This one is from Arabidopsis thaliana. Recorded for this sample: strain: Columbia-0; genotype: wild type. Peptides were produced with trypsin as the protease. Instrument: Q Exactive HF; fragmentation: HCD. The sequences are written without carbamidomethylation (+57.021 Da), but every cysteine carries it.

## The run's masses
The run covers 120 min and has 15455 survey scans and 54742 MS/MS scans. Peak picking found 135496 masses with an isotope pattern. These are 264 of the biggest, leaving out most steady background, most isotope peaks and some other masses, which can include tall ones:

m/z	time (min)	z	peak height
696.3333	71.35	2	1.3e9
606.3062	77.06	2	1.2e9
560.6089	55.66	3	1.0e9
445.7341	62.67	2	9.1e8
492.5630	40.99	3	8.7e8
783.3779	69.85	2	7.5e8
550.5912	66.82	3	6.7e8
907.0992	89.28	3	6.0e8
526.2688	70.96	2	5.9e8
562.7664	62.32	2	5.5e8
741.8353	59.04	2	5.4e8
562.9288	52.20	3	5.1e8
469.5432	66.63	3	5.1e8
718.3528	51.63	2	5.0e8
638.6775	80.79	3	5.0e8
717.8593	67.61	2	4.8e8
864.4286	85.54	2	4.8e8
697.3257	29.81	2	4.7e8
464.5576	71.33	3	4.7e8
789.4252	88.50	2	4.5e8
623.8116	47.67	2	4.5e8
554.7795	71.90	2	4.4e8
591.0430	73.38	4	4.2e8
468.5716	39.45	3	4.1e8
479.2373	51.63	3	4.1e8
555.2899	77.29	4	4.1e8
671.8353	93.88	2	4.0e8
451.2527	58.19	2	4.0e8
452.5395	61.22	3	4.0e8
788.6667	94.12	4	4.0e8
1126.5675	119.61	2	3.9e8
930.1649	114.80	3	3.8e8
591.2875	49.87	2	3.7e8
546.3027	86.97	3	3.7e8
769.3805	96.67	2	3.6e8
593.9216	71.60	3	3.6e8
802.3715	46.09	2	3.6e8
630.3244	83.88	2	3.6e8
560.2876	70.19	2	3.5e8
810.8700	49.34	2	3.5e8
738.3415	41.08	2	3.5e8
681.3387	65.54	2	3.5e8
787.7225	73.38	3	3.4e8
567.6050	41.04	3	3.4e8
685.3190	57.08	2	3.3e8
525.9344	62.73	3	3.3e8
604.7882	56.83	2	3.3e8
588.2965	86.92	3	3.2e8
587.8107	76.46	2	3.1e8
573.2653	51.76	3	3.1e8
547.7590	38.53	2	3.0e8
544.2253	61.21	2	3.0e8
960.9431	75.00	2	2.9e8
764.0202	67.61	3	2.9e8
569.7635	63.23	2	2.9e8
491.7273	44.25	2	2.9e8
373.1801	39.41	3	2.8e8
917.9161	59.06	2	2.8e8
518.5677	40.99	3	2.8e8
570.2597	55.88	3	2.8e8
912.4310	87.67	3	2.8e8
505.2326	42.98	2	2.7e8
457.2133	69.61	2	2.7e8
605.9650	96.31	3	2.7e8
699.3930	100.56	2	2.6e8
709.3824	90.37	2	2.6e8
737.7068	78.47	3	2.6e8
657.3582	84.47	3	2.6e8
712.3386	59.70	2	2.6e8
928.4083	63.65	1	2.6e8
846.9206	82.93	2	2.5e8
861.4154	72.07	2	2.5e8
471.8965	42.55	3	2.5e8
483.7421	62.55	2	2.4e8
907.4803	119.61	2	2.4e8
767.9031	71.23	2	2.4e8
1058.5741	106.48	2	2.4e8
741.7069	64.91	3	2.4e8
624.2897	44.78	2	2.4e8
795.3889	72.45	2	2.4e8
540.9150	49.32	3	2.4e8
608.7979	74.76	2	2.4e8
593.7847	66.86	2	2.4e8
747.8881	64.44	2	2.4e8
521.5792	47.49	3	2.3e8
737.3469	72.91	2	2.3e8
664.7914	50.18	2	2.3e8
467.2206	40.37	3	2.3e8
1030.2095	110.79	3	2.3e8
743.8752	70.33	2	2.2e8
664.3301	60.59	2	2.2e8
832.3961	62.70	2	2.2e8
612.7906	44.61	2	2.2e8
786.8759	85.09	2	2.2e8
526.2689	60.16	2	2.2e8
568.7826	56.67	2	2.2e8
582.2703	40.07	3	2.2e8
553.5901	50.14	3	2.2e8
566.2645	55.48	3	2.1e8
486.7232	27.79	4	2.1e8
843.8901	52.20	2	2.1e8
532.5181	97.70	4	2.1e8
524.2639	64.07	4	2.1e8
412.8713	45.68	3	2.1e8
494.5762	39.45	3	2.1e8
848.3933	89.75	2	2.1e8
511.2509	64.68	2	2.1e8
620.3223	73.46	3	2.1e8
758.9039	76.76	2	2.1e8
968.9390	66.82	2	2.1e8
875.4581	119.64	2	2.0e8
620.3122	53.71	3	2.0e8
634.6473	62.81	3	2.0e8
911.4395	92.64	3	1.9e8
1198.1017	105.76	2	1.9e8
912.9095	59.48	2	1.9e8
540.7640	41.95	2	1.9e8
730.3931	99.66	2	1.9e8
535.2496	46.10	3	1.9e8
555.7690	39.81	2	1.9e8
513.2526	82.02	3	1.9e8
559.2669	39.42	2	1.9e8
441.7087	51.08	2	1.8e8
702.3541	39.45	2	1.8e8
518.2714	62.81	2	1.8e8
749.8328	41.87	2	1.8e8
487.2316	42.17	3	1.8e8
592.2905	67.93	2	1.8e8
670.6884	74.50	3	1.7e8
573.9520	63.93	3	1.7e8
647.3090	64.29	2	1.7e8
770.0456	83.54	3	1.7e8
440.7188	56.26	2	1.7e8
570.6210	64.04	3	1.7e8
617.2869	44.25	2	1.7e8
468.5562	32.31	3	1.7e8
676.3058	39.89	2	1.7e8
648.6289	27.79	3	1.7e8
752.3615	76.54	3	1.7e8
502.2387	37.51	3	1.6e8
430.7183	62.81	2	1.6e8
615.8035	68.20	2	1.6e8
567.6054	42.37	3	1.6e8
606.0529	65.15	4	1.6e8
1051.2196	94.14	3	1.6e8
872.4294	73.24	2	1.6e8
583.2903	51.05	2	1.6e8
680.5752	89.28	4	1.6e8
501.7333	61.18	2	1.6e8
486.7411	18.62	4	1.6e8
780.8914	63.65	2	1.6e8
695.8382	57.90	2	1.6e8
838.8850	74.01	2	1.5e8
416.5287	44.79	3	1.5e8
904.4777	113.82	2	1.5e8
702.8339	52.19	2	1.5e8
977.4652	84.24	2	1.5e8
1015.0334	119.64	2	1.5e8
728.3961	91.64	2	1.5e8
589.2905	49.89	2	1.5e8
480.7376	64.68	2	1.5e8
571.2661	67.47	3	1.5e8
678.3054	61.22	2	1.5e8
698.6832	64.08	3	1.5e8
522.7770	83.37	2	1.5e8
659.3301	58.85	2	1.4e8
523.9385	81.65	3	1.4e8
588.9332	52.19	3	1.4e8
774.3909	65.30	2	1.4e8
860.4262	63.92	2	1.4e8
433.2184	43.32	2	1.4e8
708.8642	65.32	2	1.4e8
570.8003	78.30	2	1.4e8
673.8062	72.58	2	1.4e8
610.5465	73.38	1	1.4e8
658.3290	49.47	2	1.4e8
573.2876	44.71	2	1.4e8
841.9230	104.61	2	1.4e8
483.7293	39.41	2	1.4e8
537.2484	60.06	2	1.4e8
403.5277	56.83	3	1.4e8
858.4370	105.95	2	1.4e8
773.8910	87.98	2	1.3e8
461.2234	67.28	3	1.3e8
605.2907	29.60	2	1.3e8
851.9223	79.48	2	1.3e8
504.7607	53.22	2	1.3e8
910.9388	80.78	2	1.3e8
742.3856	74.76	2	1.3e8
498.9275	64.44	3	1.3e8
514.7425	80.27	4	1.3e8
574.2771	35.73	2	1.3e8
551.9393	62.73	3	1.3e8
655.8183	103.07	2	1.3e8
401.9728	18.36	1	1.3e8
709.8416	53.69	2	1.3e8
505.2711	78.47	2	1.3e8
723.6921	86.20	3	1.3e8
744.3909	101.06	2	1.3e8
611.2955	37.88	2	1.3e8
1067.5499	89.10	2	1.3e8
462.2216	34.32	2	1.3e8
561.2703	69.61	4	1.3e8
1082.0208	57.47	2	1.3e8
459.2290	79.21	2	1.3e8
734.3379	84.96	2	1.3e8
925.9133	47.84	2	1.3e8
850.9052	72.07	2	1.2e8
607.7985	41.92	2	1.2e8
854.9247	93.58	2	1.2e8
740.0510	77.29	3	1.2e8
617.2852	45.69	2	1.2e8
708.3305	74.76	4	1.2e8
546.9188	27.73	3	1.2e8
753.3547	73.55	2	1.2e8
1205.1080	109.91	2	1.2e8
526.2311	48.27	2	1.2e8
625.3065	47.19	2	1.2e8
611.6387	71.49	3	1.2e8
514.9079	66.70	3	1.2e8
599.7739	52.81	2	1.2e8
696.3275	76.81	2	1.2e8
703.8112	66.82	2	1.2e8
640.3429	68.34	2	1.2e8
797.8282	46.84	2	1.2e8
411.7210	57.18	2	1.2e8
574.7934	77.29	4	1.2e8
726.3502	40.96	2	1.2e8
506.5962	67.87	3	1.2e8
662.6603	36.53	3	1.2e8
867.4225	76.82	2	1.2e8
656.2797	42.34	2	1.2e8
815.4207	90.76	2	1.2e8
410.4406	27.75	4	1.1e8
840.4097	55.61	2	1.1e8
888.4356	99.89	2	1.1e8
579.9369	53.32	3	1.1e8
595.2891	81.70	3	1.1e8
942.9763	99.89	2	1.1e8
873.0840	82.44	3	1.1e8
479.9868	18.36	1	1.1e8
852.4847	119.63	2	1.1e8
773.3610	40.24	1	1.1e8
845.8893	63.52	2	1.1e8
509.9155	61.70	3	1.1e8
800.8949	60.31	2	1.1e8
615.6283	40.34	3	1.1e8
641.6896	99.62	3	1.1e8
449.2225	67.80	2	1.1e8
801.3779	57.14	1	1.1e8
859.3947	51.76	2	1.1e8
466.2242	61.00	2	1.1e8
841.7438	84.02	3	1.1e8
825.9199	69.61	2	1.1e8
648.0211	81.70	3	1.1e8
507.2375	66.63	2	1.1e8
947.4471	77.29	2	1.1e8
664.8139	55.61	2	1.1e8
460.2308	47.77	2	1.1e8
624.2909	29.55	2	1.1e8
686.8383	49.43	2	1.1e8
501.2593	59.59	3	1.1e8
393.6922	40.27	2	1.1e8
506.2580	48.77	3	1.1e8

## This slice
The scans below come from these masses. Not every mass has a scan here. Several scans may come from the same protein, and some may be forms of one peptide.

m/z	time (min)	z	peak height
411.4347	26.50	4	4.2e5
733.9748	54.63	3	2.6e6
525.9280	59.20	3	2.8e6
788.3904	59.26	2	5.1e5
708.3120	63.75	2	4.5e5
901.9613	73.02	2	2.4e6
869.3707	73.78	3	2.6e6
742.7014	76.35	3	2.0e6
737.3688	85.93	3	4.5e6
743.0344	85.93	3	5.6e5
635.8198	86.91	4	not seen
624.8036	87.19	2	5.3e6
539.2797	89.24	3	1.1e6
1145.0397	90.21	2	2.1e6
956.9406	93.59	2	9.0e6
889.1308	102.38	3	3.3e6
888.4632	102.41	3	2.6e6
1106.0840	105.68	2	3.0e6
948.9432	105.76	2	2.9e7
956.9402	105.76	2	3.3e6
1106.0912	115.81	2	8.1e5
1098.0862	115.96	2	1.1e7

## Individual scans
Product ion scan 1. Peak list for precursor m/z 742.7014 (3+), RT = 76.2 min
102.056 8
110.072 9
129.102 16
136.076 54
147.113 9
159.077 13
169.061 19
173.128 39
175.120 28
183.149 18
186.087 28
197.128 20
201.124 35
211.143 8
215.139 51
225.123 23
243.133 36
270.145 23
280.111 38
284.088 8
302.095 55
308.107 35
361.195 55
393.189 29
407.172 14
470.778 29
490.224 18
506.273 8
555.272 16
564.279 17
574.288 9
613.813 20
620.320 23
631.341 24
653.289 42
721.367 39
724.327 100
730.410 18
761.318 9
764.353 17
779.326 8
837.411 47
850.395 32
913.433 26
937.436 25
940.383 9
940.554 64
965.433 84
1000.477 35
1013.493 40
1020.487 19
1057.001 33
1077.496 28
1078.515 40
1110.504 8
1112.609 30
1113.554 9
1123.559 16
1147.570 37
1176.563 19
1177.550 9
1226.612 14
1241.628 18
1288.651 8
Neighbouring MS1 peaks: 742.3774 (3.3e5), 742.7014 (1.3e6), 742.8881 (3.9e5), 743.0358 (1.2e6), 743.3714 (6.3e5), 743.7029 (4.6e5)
Annotated peaks: 175.120 y1 +R, 490.224 y4 +EGE, 653.289 y5 +Y, 724.327 y6 +A, 837.411 y7 +L, 1000.477 y8 +Y, 764.353 y13++, 913.433 y16++ +NLA, 1013.493 y18++ +SL, 1057.001 y19++ +S, 201.124 b2 +IS, 564.279 b11++, 1226.612 b12 +V, 613.813 b12++, 270.145 b3-H2O, 555.272 b11-H2O++, 173.128 a2, 721.367 precursor-CH4SO+++, 1113.554 precursor++, 102.056 immonium E, 110.072 immonium H, 136.076 immonium Y
Call: ISSLNLAHGSM[Oxidation]VYLAYEGER
Match confidence: confident
Lower-ranked matches: -
Source protein: NPL4-like protein 1 (At3g63000, Q9LYC2)

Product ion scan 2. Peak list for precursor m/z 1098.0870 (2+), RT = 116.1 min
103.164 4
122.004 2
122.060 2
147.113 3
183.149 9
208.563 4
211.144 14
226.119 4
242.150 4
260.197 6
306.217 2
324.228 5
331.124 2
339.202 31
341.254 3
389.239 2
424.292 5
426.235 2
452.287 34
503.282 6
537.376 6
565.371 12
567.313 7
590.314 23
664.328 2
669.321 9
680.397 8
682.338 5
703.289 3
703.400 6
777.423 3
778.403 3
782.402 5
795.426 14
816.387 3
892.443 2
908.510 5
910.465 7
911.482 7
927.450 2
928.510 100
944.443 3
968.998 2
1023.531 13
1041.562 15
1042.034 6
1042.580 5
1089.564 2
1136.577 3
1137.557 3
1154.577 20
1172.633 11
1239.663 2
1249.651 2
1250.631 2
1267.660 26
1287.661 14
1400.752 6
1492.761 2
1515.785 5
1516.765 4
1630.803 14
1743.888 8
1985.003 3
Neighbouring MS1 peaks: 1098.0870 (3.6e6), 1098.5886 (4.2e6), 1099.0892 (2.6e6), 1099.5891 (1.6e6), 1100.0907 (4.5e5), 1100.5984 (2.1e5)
Annotated peaks: 147.113 y1 +K, 260.197 y2 +I, 389.239 y3 +E, 503.282 y4 +N, 590.314 y5 +S, 703.400 y6 +I, 928.510 y8 +PQ, 1172.633 y10 +MI, 1287.661 y11 +D, 1400.752 y12 +L, 1515.785 y13 +D, 1630.803 y14 +D, 1743.888 y15 +I, 211.144 b2 +IP, 324.228 b3 +L, 452.287 b4 +Q, 565.371 b5 +I, 680.397 b6 +D, 795.426 b7 +D, 908.510 b8 +L, 1023.531 b9 +D, 1154.577 b10 +M, 1267.660 b11 +I, 1492.761 b13 +PQ, 911.482 y8-NH3, 306.217 b3-H2O, 778.403 b7-NH3, 1137.557 b10-NH3, 1249.651 b11-H2O, 1250.631 b11-NH3, 183.149 a2, 424.292 a4, 537.376 a5, 1239.663 a11, 1089.564 precursor-NH3++, 226.119 int. PQ, 242.150 int. LQ, 331.124 int. SNE, 339.202 int. PLQ, 426.235 int. PQIS, 567.313 int. PLQID, 669.321 int. PQISNE, 682.338 int. PLQIDD
Call: IPLQIDDLDMIPQISNEIK
Match confidence: probable
Lower-ranked matches: -
Source protein: Mechanosensitive ion channel protein 1, mitochondrial (MSL1, Q8VZL4)

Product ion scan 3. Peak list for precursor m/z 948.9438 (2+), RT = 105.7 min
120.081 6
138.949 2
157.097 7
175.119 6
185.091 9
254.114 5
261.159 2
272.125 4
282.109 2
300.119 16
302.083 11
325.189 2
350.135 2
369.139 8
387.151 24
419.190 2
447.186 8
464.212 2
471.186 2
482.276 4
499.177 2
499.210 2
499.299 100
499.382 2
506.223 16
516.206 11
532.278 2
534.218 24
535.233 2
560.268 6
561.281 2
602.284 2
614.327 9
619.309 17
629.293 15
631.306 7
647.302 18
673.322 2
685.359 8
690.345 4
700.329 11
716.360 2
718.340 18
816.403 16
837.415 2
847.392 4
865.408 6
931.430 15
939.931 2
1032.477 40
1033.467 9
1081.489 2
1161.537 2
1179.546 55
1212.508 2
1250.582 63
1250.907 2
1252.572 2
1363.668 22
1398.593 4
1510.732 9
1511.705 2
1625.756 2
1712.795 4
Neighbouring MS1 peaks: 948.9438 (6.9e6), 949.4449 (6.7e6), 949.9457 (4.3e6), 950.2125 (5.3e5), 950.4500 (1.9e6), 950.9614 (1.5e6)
Annotated peaks: 175.119 y1 +R, 499.299 y4 +PNL, 614.327 y5 +D, 685.359 y6 +A, 816.403 y7 +M, 931.430 y8 +D, 1032.477 y9 +T, 1179.546 y10 +F, 1250.582 y11 +A, 1363.668 y12 +L, 1510.732 y13 +F, 1625.756 y14 +D, 1712.795 y15 +S, 185.091 b2 +SP, 272.125 b3 +S, 387.151 b4 +D, 534.218 b5 +F, 647.302 b6 +L, 718.340 b7 +A, 865.408 b8 +F, 1081.489 b10 +TD, 1398.593 b13 +MAD, 482.276 y4-NH3, 1161.537 y10-H2O, 254.114 b3-H2O, 369.139 b4-H2O, 516.206 b5-H2O, 629.293 b6-H2O, 700.329 b7-H2O, 847.392 b8-H2O, 157.097 a2, 506.223 a5, 619.309 a6, 690.345 a7, 837.415 a8, 939.931 precursor-H2O++, 261.159 int. FL, 282.109 int. PSD-H2O, 300.119 int. PSD, 325.189 int. PNL, 350.135 int. SDF, 447.186 int. PSDF, 560.268 int. PSDFL, 631.306 int. PSDFLA, 120.081 immonium F
Call: SPSDFLAFTDMADPNLR
Match confidence: confident
Lower-ranked matches: -
Source protein: NPL4-like protein 1 (At3g63000, Q9LYC2)

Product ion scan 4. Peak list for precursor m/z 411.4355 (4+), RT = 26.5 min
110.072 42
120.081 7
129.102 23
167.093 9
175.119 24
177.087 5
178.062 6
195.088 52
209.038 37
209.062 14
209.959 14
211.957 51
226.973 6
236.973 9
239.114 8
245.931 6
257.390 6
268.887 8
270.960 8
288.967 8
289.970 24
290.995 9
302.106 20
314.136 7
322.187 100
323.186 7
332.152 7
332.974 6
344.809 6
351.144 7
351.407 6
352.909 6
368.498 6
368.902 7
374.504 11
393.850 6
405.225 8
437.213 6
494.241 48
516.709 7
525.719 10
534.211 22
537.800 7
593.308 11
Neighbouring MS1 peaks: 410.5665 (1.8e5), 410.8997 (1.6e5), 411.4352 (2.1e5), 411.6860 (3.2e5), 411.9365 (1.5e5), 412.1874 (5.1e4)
Annotated peaks: 175.119 y1 +R, 322.187 y2 +F, 437.213 y3 +D, 494.241 y4 +G, 593.308 y5 +V, 195.088 b2 +HG, 332.152 b3 +H, 534.211 b5 +SD, 525.719 b10++, 239.114 y4-NH3++, 314.136 b3-H2O, 516.709 b10-H2O++, 167.093 a2, 110.072 immonium H, 120.081 immonium F
Call: HGHSDGKDTDVGDFR
Match confidence: confident
Lower-ranked matches: -
Source protein: Zinc finger (Ran-binding) family protein (SED1, Q9C7M2)

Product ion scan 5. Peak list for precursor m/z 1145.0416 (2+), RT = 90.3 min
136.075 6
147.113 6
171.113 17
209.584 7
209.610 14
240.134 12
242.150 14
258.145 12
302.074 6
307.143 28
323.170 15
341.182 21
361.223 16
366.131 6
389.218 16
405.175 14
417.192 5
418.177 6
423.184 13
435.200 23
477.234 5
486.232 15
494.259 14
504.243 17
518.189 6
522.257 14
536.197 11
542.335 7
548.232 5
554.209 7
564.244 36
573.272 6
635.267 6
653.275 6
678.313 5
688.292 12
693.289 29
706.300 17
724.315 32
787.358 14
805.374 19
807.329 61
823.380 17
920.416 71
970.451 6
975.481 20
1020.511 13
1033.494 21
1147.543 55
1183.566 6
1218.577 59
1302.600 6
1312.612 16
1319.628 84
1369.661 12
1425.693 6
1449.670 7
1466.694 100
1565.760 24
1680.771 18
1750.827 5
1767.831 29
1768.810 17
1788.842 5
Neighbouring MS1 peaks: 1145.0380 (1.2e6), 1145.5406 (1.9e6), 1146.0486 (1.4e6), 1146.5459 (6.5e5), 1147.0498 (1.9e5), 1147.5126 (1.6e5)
Annotated peaks: 147.113 y1 +K, 307.143 y2 +C, 435.200 y3 +Q, 564.244 y4 +E, 693.289 y5 +E, 807.329 y6 +N, 920.416 y7 +L, 1033.494 y8 +I, 1147.543 y9 +N, 1218.577 y10 +A, 1319.628 y11 +T, 1466.694 y12 +F, 1565.760 y13 +V, 1767.831 y15 +SD, 171.113 b2 +VA, 258.145 b3 +S, 522.257 b5 +TY, 724.315 b7 +SD, 823.380 b8 +V, 970.451 b9 +F, 1369.661 b13, 417.192 y3-H2O, 418.177 y3-NH3, 1302.600 y11-NH3, 1449.670 y12-NH3, 240.134 b3-H2O, 341.182 b4-H2O, 504.243 b5-H2O, 706.300 b7-H2O, 805.374 b8-H2O, 494.259 a5, 366.131 int. YSD, 423.184 int. ASTY, 136.075 immonium Y
Call: VASTYSDVFTANILNEEQCK
Match confidence: confident
Lower-ranked matches: -
Source protein: Leucine aminopeptidase 1 (LAP1, P30184)
Likely co-fragmented peptide: AIGFIDTM[Oxidation]IEYSYNNGPIQK, 2+, precursor 1145.56. Ions: 242.150 b3, 389.218 b4, 1020.511 y9, 1183.566 y10, 1312.612 y11, 1425.693 y12

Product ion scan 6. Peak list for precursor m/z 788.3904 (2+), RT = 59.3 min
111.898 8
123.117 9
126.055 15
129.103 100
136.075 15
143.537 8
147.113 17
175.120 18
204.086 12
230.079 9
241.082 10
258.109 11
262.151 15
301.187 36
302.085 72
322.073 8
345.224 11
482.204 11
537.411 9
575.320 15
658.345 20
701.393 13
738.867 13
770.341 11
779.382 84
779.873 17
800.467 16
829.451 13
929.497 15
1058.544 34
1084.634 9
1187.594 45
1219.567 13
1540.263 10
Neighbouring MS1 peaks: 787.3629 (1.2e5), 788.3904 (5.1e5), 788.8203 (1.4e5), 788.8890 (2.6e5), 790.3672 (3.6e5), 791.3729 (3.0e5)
Annotated peaks: 175.120 y1 +R, 345.224 y3 +GL, 701.393 y6 +ENL, 800.467 y7 +V, 929.497 y8 +E, 1058.544 y9 +E, 1187.594 y10 +E, 658.345 y11++ +K, 779.382 precursor-H2O++, 779.873 precursor-NH3++
Call: EMKEEEVENLGLR
Match confidence: confident
Lower-ranked matches: -
Source protein: Uncharacterized protein (At3g53630, A0A1I9LRC2)

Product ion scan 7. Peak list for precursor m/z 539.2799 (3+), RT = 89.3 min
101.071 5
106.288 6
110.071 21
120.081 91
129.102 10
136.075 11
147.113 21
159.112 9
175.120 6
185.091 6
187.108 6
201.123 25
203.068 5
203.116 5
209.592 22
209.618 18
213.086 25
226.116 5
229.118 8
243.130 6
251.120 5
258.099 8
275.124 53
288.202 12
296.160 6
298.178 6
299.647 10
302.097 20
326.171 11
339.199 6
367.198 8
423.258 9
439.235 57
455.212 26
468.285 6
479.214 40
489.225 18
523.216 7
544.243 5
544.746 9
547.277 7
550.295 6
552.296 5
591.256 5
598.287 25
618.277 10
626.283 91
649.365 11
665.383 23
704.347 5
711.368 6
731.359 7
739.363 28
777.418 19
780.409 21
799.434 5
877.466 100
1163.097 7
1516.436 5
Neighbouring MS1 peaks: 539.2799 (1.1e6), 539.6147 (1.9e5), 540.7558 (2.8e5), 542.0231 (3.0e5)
Annotated peaks: 147.113 y1 +K, 423.258 y3 +YL, 552.296 y4 +E, 665.383 y5 +I, 780.409 y6 +D, 877.466 y7 +P, 439.235 y7++, 275.124 b2 +HH, 479.214 b4 +GF, 626.283 b5 +F, 739.363 b6 +I, 129.102 y1-H2O, 598.287 a5, 711.368 a6, 185.091 int. PD-CO, 201.123 int. DI-CO, 213.086 int. PD, 229.118 int. DI, 243.130 int. IE, 326.171 int. IPD, 455.212 int. PDIE, 489.225 int. HGFF, 618.277 int. PDIEY, 731.359 int. PDIEYL, 110.071 immonium H, 120.081 immonium F, 136.075 immonium Y
Call: HHGFFIPDIEYLK
Match confidence: confident
Lower-ranked matches: -
Source protein: Cytoplasmic 60S subunit biogenesis factor REI1 homolog 1 (REIL1, Q8H1G5)

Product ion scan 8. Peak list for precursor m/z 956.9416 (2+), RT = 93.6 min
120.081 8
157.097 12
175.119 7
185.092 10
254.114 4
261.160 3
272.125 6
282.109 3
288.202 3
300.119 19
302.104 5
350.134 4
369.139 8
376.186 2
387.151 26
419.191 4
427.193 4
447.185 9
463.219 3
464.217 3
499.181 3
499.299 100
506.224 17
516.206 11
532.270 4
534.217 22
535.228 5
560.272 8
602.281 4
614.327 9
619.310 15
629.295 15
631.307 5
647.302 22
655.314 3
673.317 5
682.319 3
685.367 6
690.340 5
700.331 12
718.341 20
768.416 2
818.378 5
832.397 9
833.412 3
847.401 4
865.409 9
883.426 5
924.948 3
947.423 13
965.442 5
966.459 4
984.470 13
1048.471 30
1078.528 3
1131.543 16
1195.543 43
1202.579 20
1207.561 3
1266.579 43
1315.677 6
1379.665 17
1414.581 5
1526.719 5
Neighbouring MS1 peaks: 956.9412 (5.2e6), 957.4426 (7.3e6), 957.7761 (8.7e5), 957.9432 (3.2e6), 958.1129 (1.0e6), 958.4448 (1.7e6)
Relative to scan 3, this peptide measures about 16.00 Da heavier. Recurring here: scan 3's b5, b6, b7, b8, y1, y4, y5 and y6. Moved by the same mass: scan 3's b13 to 1414.581, y7 to 832.397, y8 to 947.423, y9 to 1048.471, y10 to 1195.543.
Annotated peaks: 175.119 y1 +R, 288.202 y2 +L, 499.299 y4 +PN, 614.327 y5 +D, 685.367 y6 +A, 832.397 y7 +M[Oxidation], 947.423 y8 +D, 1048.471 y9 +T, 1195.543 y10 +F, 1266.579 y11 +A, 1379.665 y12 +L, 690.340 y12++, 1526.719 y13 +F, 185.092 b2 +SP, 272.125 b3 +S, 387.151 b4 +D, 534.217 b5 +F, 647.302 b6 +L, 718.341 b7 +A, 865.409 b8 +F, 966.459 b9 +T, 1414.581 b13, 883.426 y8-CH4SO, 984.470 y9-CH4SO, 1131.543 y10-CH4SO, 1202.579 y11-CH4SO, 254.114 b3-H2O, 369.139 b4-H2O, 516.206 b5-H2O, 629.295 b6-H2O, 700.331 b7-H2O, 847.401 b8-H2O, 157.097 a2, 506.224 a5, 619.310 a6, 924.948 precursor-CH4SO++, 261.160 int. FL, 282.109 int. PSD-H2O, 300.119 int. PSD, 350.134 int. SDF, 376.186 int. DFL, 447.185 int. PSDF, 463.219 int. SDFL, 560.272 int. PSDFL, 631.307 int. PSDFLA, 120.081 immonium F
Call: SPSDFLAFTDM[Oxidation]ADPNLR
Match confidence: confident
Lower-ranked matches: -
Source protein: NPL4-like protein 1 (At3g63000, Q9LYC2)

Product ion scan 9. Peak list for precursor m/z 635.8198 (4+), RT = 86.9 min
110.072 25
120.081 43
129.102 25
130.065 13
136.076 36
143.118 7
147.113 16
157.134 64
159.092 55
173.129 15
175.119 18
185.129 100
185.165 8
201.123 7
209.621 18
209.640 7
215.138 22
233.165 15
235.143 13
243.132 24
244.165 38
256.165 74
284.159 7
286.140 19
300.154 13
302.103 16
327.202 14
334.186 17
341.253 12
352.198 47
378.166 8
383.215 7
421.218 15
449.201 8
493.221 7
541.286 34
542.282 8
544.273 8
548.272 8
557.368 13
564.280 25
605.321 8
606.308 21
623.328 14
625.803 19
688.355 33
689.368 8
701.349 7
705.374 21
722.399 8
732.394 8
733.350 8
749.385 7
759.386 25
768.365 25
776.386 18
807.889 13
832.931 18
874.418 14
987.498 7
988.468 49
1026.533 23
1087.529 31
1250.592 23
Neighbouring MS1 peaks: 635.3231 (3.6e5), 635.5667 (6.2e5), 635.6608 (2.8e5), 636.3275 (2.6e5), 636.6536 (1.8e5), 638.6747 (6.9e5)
Annotated peaks: 147.113 y1 +K, 749.385 y7, 987.498 y9 +TH, 701.349 y13++, 544.273 y15+++ +DN, 623.328 b5, 722.399 b6 +V, 776.386 b13++, 129.102 y1-H2O, 493.221 b4-NH3, 605.321 b5-H2O, 606.308 b5-NH3, 705.374 b6-NH3, 110.072 immonium H, 120.081 immonium F, 159.092 immonium W
Call: QPHFIVWDNSDLVTHEVM[Oxidation]GGLK at M+2
Match confidence: probable
Lower-ranked matches: -
Source protein: Glycerol-3-phosphate dehydrogenase [NAD(+)] GPDHC1, cytosolic (GPDHC1, O22216)

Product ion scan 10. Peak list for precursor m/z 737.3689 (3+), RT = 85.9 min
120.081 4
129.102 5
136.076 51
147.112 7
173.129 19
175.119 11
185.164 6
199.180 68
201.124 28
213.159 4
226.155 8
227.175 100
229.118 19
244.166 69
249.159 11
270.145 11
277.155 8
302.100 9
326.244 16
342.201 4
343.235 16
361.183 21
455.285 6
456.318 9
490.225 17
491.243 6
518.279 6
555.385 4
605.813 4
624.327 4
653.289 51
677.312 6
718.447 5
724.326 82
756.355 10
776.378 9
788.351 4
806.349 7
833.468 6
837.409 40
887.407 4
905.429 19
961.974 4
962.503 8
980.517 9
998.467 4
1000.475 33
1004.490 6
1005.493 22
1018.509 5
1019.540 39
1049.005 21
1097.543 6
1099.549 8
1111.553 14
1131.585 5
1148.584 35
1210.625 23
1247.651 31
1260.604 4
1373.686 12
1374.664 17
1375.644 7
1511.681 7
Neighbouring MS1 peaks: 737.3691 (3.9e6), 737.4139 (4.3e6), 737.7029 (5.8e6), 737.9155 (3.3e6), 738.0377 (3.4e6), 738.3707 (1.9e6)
Against scan 1, this peptide measures about 16.00 Da lighter. Shared peaks include that scan's b2, y1, y4, y5, y6, y7 and y8. Moved by the same mass, divided by the ion's charge: scan 1's b12 to 1210.625, b12++ to 605.813, y13++ to 756.355, y16++ to 905.429, y18++ to 1005.493.
Annotated peaks: 175.119 y1 +R, 361.183 y3 +GE, 490.225 y4 +E, 653.289 y5 +Y, 724.326 y6 +A, 837.409 y7 +L, 1000.475 y8 +Y, 1099.549 y9 +V, 1511.681 y13, 756.355 y13++, 905.429 y16++ +NLA, 961.974 y17++ +L, 1005.493 y18++ +S, 1049.005 y19++ +S, 201.124 b2 +IS, 980.517 b10, 1111.553 b11 +M, 1210.625 b12 +V, 605.813 b12++, 1373.686 b13 +Y, 270.145 b3-H2O, 962.503 b10-H2O, 173.129 a2, 249.159 int. YL-CO, 277.155 int. YL, 136.076 immonium Y
Call: ISSLNLAHGSMVYLAYEGER
Match confidence: confident
Lower-ranked matches: -
Source protein: NPL4-like protein 1 (At3g63000, Q9LYC2)
Likely co-fragmented peptide: LLVEGEDYVLVPK, 2+, precursor 737.41. Ions: 147.112 y1, 227.175 b2, 244.166 y2, 326.244 b3, 343.235 y3, 455.285 b4, 456.318 y4, 555.385 y5, 718.447 y6, 1018.509 b9, 1019.540 y9, 1131.585 b10, 1148.584 y10, 1247.651 y11

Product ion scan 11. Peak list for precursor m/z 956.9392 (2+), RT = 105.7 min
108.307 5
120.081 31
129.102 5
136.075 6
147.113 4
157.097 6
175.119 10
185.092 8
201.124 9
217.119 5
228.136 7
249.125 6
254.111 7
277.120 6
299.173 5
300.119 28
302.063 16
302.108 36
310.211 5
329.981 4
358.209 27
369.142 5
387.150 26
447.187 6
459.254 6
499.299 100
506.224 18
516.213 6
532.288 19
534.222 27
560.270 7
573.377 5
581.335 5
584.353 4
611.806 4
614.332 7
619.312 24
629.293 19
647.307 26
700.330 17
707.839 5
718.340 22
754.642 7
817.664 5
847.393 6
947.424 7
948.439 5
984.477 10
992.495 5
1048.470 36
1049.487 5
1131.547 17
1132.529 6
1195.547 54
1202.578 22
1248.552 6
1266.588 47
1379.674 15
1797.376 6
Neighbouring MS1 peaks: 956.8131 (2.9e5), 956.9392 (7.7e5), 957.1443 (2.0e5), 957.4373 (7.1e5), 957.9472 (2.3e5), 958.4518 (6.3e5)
Same precursor as scan 8, but 12 min later. Shared peaks include scan 8's y1, y4, y5, y8, y9, y10, y11 and y12.
Annotated peaks: 175.119 y1 +R, 499.299 y4 +PNL, 614.332 y5 +D, 947.424 y8 +DM[Oxidation]A, 1048.470 y9 +T, 1195.547 y10 +F, 1266.588 y11 +A, 1379.674 y12 +L, 185.092 b2 +SP, 387.150 b4 +SD, 534.222 b5 +F, 647.307 b6 +L, 718.340 b7 +A, 984.477 y9-CH4SO, 1131.547 y10-CH4SO, 1202.578 y11-CH4SO, 1248.552 y11-H2O, 254.111 b3-H2O, 369.142 b4-H2O, 516.213 b5-H2O, 629.293 b6-H2O, 700.330 b7-H2O, 847.393 b8-H2O, 157.097 a2, 506.224 a5, 619.312 a6, 948.439 precursor-NH3++, 228.136 int. NL, 249.125 int. FT, 300.119 int. PSD, 447.187 int. PSDF, 560.270 int. PSDFL, 120.081 immonium F
Call: SPSDFLAFTDM[Oxidation]ADPNLR
Match confidence: confident
Lower-ranked matches: -
Source protein: NPL4-like protein 1 (At3g63000, Q9LYC2)

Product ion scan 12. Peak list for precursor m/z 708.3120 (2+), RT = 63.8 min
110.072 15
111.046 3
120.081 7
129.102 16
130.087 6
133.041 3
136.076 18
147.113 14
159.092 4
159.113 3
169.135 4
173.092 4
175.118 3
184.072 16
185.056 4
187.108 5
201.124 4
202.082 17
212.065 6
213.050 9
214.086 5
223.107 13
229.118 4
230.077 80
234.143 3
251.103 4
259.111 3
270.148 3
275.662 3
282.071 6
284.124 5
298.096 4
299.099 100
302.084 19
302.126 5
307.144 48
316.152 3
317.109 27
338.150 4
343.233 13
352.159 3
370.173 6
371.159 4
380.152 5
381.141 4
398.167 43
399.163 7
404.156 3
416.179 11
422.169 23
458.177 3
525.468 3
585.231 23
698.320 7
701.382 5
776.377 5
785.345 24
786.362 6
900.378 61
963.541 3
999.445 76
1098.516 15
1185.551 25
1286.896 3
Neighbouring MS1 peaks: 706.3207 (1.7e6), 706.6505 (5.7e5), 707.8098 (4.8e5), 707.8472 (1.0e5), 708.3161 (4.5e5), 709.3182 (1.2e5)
Annotated peaks: none
Call: none found

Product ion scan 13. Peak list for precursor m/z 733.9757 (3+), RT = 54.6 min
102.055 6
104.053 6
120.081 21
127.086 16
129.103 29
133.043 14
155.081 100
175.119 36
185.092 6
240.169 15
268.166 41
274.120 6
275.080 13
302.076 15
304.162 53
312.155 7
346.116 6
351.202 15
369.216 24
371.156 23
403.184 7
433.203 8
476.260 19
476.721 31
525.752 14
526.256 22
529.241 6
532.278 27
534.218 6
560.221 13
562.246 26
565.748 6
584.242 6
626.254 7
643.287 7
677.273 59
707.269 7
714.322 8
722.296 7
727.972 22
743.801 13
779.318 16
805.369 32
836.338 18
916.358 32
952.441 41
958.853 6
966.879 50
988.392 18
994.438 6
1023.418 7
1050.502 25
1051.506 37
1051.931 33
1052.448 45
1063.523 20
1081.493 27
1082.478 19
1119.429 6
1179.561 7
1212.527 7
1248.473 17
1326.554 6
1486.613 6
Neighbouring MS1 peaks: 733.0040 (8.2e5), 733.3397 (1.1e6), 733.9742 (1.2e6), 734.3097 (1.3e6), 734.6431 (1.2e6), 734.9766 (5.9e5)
Annotated peaks: 175.119 y1 +R, 304.162 y2 +E, 433.203 y3 +E, 562.246 y4 +E, 677.273 y5 +D, 805.369 y6 +K, 403.184 y6++, 952.441 y7 +F, 476.721 y7++, 1081.493 y8 +E, 1212.527 y9 +M, 1326.554 y10 +N, 1486.613 y11 +C, 743.801 y11++, 779.318 y12++ +A, 836.338 y13++ +N, 916.358 y14++ +C, 966.879 y15++ +T, 1023.418 y16++ +L, 1051.931 y17++ +G, 155.081 b2 +PG, 268.166 b3 +L, 369.216 b4 +T, 529.241 b5 +C, 643.287 b6 +N, 714.322 b7 +A, 988.392 b9 +CN, 1119.429 b10 +M, 1248.473 b11 +E, 351.202 b4-H2O, 626.254 b6-NH3, 127.086 a2, 240.169 a3, 727.972 precursor-H2O+++, 275.080 int. CN, 346.116 int. CNA, 102.055 immonium E, 104.053 immonium M, 120.081 immonium F, 133.043 immonium C(cam)
Call: PGLTCNACNMEFKDEEER
Match confidence: confident
Lower-ranked matches: -
Source protein: Cytoplasmic 60S subunit biogenesis factor REI1 homolog 1 (REIL1, Q8H1G5)

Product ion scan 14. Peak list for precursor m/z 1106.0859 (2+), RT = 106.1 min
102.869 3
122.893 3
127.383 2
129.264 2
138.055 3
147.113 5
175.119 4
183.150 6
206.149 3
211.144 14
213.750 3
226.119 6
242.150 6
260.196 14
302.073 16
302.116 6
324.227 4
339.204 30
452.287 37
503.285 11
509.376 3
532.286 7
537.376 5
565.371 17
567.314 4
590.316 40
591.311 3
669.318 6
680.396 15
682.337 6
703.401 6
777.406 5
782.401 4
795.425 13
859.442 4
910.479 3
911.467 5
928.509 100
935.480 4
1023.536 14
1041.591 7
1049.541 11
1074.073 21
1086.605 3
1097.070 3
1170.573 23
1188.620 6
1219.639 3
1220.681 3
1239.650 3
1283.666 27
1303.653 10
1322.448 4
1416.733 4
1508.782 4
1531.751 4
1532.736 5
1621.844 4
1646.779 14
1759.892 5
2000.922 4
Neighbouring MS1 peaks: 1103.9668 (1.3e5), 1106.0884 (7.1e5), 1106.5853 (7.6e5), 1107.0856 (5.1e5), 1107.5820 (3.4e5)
Against scan 2, the neutral mass is about 16.00 Da heavier. Recurring here: scan 2's b7, b9, y1, y2, y4, y5, y6 and y8. Moved by the same mass: that scan's b10 to 1170.573, b11 to 1283.666, b13 to 1508.782, y10 to 1188.620, y11 to 1303.653.
Annotated peaks: 147.113 y1 +K, 260.196 y2 +I, 503.285 y4 +NE, 590.316 y5 +S, 703.401 y6 +I, 928.509 y8 +PQ, 1041.591 y9 +I, 1188.620 y10 +M[Oxidation], 1303.653 y11 +D, 1416.733 y12 +L, 1531.751 y13 +D, 1646.779 y14 +D, 1759.892 y15 +I, 1049.541 y18++ +PLQ, 211.144 b2 +IP, 324.227 b3 +L, 452.287 b4 +Q, 565.371 b5 +I, 680.396 b6 +D, 795.425 b7 +D, 1023.536 b9 +LD, 1170.573 b10 +M[Oxidation], 1283.666 b11 +I, 1508.782 b13 +PQ, 1621.844 b14 +I, 911.467 y8-NH3, 935.480 y16-H2O++, 777.406 b7-H2O, 183.150 a2, 537.376 a5, 1097.070 precursor-H2O++, 226.119 int. PQ, 242.150 int. LQ, 339.204 int. PLQ, 567.314 int. PLQID, 669.318 int. PQISNE, 682.337 int. PLQIDD
Call: IPLQIDDLDM[Oxidation]IPQISNEIK
Match confidence: confident
Lower-ranked matches: -
Source protein: Mechanosensitive ion channel protein 1, mitochondrial (MSL1, Q8VZL4)

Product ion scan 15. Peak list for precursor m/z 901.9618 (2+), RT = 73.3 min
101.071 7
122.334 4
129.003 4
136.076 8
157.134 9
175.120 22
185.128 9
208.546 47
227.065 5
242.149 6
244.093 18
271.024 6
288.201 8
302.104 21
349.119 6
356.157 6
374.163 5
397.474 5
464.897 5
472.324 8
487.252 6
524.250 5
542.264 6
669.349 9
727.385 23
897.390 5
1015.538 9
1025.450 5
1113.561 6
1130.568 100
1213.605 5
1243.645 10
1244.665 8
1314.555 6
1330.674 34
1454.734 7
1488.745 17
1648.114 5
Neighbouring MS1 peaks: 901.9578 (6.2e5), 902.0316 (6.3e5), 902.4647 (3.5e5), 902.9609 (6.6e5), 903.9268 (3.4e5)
Annotated peaks: 175.120 y1 +R, 288.201 y2 +I, 472.324 y4 +AI, 1015.538 y9, 1130.568 y10 +N[Deamidated], 1243.645 y11 +I, 1330.674 y12 +S, 1488.745 y14 +GT, 542.264 b6-H2O, 1314.555 b13-NH3, 157.134 int. IA-CO, 185.128 int. IA, 374.163 int. SQGT, 101.071 immonium Q
Call: VSQGTSIN[Deamidated]GEEDIAIIR
Match confidence: confident
Lower-ranked matches: -
Source protein: Cytoplasmic 60S subunit biogenesis factor REI1 homolog 1 (REIL1, Q8H1G5)

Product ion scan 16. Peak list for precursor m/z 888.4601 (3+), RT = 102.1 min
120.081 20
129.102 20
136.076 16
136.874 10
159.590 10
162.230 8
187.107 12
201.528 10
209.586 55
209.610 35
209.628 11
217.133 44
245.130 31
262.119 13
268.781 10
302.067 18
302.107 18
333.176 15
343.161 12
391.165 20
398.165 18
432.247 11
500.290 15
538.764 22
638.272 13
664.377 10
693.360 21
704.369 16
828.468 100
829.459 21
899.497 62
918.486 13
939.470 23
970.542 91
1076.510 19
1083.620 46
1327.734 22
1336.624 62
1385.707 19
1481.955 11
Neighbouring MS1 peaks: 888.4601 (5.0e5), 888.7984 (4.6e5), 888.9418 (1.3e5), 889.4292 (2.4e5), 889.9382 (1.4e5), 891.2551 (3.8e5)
Annotated peaks: 333.176 y3 +GEK, 432.247 y4 +V, 828.468 y7 +PIW, 899.497 y8 +A, 970.542 y9 +A, 1083.620 y10 +L, 1327.734 y12 +PF, 664.377 y12++, 343.161 b3 +DVQ, 939.470 b8, 1336.624 b12, 129.102 y1-H2O, 918.486 y17-H2O++, 187.107 a2, 217.133 int. PF-CO, 245.130 int. PF, 398.165 int. PEGN, 500.290 int. PFLAA, 120.081 immonium F
Call: DVQKPIEEPEGNPFLAAPIWVGEK
Match confidence: probable
Lower-ranked matches: -
Source protein: Bromodomain associated domain-containing protein (At5g15570, A0A178UC64)

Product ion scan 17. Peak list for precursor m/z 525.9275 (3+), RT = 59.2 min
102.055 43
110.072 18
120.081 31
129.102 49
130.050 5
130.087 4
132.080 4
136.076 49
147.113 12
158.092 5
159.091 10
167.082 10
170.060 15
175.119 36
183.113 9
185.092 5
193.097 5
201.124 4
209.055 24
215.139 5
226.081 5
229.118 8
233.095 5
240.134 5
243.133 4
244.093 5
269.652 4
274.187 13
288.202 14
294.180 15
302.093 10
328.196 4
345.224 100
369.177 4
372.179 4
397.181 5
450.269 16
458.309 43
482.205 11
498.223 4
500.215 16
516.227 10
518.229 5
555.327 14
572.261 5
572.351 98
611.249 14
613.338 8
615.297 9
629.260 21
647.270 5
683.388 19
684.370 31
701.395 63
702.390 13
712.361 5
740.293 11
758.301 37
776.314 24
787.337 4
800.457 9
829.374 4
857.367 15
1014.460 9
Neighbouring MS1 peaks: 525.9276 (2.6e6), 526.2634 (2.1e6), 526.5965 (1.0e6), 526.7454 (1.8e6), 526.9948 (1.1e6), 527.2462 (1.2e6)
Same neutral mass as scan 6, in a different charge state and at about the same time. The peaks in common include scan 6's y1, y3, y6 and y7.
Annotated peaks: 175.119 y1 +R, 288.202 y2 +L, 345.224 y3 +G, 458.309 y4 +L, 572.351 y5 +N, 701.395 y6 +E, 800.457 y7 +V, 518.229 b4, 647.270 b5 +E, 776.314 b6 +E, 158.092 y1-NH3, 328.196 y3-NH3, 555.327 y5-NH3, 683.388 y6-H2O, 684.370 y6-NH3, 500.215 b4-H2O, 629.260 b5-H2O, 758.301 b6-H2O, 857.367 b7-H2O, 102.055 a1, 233.095 a2, 201.124 int. EV-CO, 226.081 int. EN-H2O, 229.118 int. EV, 244.093 int. EN, 516.227 int. KEEE
Call: EMKEEEVENLGLR
Match confidence: confident
Lower-ranked matches: -
Source protein: Uncharacterized protein (At3g53630, A0A1I9LRC2)

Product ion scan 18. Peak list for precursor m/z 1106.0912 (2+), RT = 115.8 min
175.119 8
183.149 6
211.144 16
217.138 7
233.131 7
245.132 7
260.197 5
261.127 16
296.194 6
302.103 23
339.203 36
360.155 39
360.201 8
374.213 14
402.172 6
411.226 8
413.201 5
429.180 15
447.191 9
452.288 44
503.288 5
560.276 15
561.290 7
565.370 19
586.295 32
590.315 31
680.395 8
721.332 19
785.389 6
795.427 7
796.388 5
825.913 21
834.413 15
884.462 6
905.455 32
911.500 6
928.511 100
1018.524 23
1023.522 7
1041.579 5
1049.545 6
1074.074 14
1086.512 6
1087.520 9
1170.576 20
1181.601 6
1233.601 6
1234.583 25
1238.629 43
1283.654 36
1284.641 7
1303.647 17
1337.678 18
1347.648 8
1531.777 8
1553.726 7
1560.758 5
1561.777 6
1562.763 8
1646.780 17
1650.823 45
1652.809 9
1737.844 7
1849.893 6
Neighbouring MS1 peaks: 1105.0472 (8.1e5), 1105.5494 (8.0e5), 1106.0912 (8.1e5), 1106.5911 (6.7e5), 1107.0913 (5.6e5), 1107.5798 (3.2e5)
Same precursor as scan 14, but 10 min later. Shared peaks include scan 14's y4, y5, y8, y9, y11, y13, y14 and y18++.
Annotated peaks: 260.197 y2 +IK, 503.288 y4 +NE, 590.315 y5 +S, 928.511 y8 +PQI, 1041.579 y9 +I, 1303.647 y11 +DM[Oxidation], 1531.777 y13 +DL, 1646.780 y14 +D, 1049.545 y18++, 211.144 b2 +IP, 452.288 b4 +LQ, 565.370 b5 +I, 680.395 b6 +D, 795.427 b7 +D, 1023.522 b9 +LD, 1170.576 b10 +M[Oxidation], 1283.654 b11 +I, 911.500 y8-NH3, 586.295 y10-NH3++, 183.149 a2, 339.203 int. PLQ
Call: IPLQIDDLDM[Oxidation]IPQISNEIK
Match confidence: probable
Lower-ranked matches: -
Source protein: Mechanosensitive ion channel protein 1, mitochondrial (MSL1, Q8VZL4)

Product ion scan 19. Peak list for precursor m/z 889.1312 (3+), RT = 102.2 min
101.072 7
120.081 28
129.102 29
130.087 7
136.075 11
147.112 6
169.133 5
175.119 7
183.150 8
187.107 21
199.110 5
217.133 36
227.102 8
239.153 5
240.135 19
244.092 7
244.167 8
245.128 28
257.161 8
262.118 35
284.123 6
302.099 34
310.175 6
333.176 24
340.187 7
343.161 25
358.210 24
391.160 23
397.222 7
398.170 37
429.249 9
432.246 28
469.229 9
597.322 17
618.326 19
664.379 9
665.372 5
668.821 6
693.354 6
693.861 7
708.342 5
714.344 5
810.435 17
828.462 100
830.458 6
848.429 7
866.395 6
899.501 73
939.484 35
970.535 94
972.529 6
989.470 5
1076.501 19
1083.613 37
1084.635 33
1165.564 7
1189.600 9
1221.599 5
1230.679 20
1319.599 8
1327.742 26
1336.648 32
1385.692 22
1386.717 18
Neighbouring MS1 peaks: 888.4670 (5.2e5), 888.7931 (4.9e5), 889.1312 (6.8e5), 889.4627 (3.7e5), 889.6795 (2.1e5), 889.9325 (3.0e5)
Annotated peaks: 147.112 y1 +K, 333.176 y3 +GE, 432.246 y4 +V, 618.326 y5 +W, 828.462 y7 +PI, 899.501 y8 +A, 970.535 y9 +A, 1083.613 y10 +L, 1230.679 y11 +F, 1327.742 y12 +P, 664.379 y12++, 343.161 b3 +DVQ, 810.435 b7, 939.484 b8 +E, 1165.564 b10 +PE, 1336.648 b12 +GN, 668.821 b12++, 129.102 y1-H2O, 130.087 y1-NH3, 1319.599 b12-NH3, 708.342 b13-H2O++, 187.107 a2, 199.110 int. EP-CO, 217.133 int. PF-CO, 227.102 int. EP, 240.135 int. AAP, 245.128 int. PF, 257.161 int. QK, 284.123 int. PEG, 340.187 int. PIE, 358.210 int. PFL, 397.222 int. PIW, 398.170 int. PEGN, 429.249 int. PFLA, 469.229 int. PIEE, 101.072 immonium Q, 120.081 immonium F
Call: DVQKPIEEPEGNPFLAAPIWVGEK at M+2
Match confidence: confident
Lower-ranked matches: -
Source protein: Bromodomain associated domain-containing protein (At5g15570, A0A178UC64)

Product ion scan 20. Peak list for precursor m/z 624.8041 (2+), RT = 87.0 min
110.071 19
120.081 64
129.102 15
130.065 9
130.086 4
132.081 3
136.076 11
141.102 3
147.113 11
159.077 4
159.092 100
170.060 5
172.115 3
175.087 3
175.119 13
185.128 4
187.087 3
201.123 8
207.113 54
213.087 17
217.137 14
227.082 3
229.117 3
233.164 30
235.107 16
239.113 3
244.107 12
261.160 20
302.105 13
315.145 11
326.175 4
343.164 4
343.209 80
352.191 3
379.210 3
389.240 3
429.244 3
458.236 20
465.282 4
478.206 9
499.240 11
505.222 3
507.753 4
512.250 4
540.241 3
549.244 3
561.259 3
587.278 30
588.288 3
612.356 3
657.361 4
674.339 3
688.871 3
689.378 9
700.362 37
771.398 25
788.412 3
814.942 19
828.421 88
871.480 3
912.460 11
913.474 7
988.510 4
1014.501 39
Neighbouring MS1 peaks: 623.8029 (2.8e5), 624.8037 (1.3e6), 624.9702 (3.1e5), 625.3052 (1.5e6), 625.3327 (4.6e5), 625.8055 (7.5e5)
Annotated peaks: 175.119 y1 +R, 343.209 y3 +PA, 458.236 y4 +D, 587.278 y5 +E, 700.362 y6 +L, 771.398 y7 +A, 828.421 y8 +G, 1014.501 y9 +W, 507.753 y9++, 235.107 b2 +SF, 478.206 b4 +WG, 549.244 b5 +A, 499.240 y9-NH3++, 207.113 a2, 185.128 int. AL, 213.087 int. DP, 244.107 int. WG, 315.145 int. WGA, 120.081 immonium F, 159.092 immonium W
Call: SFWGALEDPAR
Match confidence: confident
Lower-ranked matches: -
Source protein: Mechanosensitive ion channel protein 1, mitochondrial (MSL1, Q8VZL4)

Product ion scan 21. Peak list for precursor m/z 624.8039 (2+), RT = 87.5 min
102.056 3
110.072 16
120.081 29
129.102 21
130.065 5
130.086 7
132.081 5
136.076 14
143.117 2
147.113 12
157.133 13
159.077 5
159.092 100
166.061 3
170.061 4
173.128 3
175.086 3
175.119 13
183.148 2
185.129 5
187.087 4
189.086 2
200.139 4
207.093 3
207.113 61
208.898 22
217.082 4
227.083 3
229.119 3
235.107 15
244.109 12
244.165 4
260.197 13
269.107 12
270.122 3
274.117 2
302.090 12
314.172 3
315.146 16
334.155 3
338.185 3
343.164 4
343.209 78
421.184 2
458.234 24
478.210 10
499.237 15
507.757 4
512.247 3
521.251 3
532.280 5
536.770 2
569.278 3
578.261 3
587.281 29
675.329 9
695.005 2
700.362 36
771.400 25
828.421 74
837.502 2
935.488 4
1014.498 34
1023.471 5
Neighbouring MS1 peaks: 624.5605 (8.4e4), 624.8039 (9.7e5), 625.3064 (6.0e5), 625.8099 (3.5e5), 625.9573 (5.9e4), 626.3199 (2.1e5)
Same precursor as scan 20. Recurring here: scan 20's y3, y4, y5, y6, y7, y8, y9 and y9++.
Annotated peaks: 175.119 y1 +R, 343.209 y3 +PA, 458.234 y4 +D, 587.281 y5 +E, 700.362 y6 +L, 771.400 y7 +A, 828.421 y8 +G, 1014.498 y9 +W, 507.757 y9++, 235.107 b2 +SF, 421.184 b3 +W, 478.210 b4 +G, 499.237 y9-NH3++, 207.113 a2, 157.133 int. AL-CO, 185.129 int. AL, 244.109 int. WG, 314.172 int. ALE, 315.146 int. WGA, 334.155 int. FW, 102.056 immonium E, 120.081 immonium F, 159.092 immonium W
Call: SFWGALEDPAR
Match confidence: confident
Lower-ranked matches: -
Source protein: Mechanosensitive ion channel protein 1, mitochondrial (MSL1, Q8VZL4)

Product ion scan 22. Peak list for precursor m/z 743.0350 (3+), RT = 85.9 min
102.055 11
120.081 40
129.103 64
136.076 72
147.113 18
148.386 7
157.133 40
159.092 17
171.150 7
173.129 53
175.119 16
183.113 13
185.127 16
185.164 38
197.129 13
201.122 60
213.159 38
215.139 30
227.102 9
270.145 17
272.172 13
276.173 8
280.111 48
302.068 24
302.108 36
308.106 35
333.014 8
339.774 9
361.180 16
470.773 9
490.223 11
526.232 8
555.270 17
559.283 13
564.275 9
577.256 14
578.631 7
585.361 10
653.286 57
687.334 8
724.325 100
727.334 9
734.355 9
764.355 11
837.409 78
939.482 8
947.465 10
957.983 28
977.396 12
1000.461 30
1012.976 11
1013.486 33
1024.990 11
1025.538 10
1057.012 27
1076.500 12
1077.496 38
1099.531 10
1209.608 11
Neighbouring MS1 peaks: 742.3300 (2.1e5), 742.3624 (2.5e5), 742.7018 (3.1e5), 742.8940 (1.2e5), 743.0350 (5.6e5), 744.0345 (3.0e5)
Annotated peaks: 175.119 y1 +R, 361.180 y3 +GE, 490.223 y4 +E, 653.286 y5 +Y, 724.325 y6 +A, 837.409 y7 +L, 1000.461 y8 +Y, 1099.531 y9 +V, 764.355 y13++, 1013.486 y18++, 1057.012 y19++ +S, 201.122 b2 +IS, 564.275 b11++, 183.113 b2-H2O, 270.145 b3-H2O, 555.270 b11-H2O++, 1209.608 b12-NH3, 173.129 a2, 157.133 int. LA-CO, 185.127 int. LA, 102.055 immonium E, 136.076 immonium Y
Call: ISSLNLAHGSM[Oxidation]VYLAYEGER at M+1
Match confidence: confident
Lower-ranked matches: -
Source protein: NPL4-like protein 1 (At3g63000, Q9LYC2)

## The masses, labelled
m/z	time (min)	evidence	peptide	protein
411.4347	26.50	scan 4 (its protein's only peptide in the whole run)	HGHSDGKDTDVGDFR	SED1 (rests on one peptide)
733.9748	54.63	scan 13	PGLTCNACNMEFKDEEER	REIL1
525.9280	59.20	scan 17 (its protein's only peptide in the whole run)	EMKEEEVENLGLR	Uncharacterized protein (A0A1I9LRC2) (rests on one peptide)
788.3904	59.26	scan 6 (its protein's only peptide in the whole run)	EMKEEEVENLGLR	Uncharacterized protein (A0A1I9LRC2) (rests on one peptide)
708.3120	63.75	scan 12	unlabelled	-
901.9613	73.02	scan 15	VSQGTSIN[Deamidated]GEEDIAIIR	REIL1
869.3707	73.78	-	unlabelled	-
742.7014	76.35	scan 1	ISSLNLAHGSM[Oxidation]VYLAYEGER	At3g63000
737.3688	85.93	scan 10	ISSLNLAHGSMVYLAYEGER	At3g63000
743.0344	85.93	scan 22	ISSLNLAHGSM[Oxidation]VYLAYEGER at M+1	At3g63000
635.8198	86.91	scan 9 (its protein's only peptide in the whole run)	QPHFIVWDNSDLVTHEVM[Oxidation]GGLK at M+2	GPDHC1 (rests on one peptide)
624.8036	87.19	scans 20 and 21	SFWGALEDPAR	MSL1
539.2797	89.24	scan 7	HHGFFIPDIEYLK	REIL1
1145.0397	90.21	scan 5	VASTYSDVFTANILNEEQCK	LAP1
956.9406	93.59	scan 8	SPSDFLAFTDM[Oxidation]ADPNLR	At3g63000
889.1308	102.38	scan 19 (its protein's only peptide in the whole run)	DVQKPIEEPEGNPFLAAPIWVGEK at M+2	Bromodomain associated domain-containing protein (A0A178UC64) (rests on one peptide)
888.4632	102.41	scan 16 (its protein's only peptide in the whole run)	DVQKPIEEPEGNPFLAAPIWVGEK	Bromodomain associated domain-containing protein (A0A178UC64) (rests on one peptide)
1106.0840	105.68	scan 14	IPLQIDDLDM[Oxidation]IPQISNEIK	MSL1
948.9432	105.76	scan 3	SPSDFLAFTDMADPNLR	At3g63000
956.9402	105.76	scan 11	SPSDFLAFTDM[Oxidation]ADPNLR	At3g63000
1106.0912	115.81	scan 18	IPLQIDDLDM[Oxidation]IPQISNEIK	MSL1
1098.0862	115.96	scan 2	IPLQIDDLDMIPQISNEIK	MSL1

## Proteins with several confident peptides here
- Scans 1, 3, 8, 10, 11 and 22: 2 peptides of NPL4-like protein 1 (At3g63000, Q9LYC2). These scans cover residues 55-91 of its 413 residues.
- Scans 2, 14, 18, 20 and 21: 2 peptides of Mechanosensitive ion channel protein 1, mitochondrial (MSL1, Q8VZL4). These scans cover residues 204-214 and 404-422 of its 497 residues.
- Scans 7, 13 and 15: 3 peptides of Cytoplasmic 60S subunit biogenesis factor REI1 homolog 1 (REIL1, Q8H1G5). These scans cover residues 2-19, 96-112 and 200-212 of its 404 residues.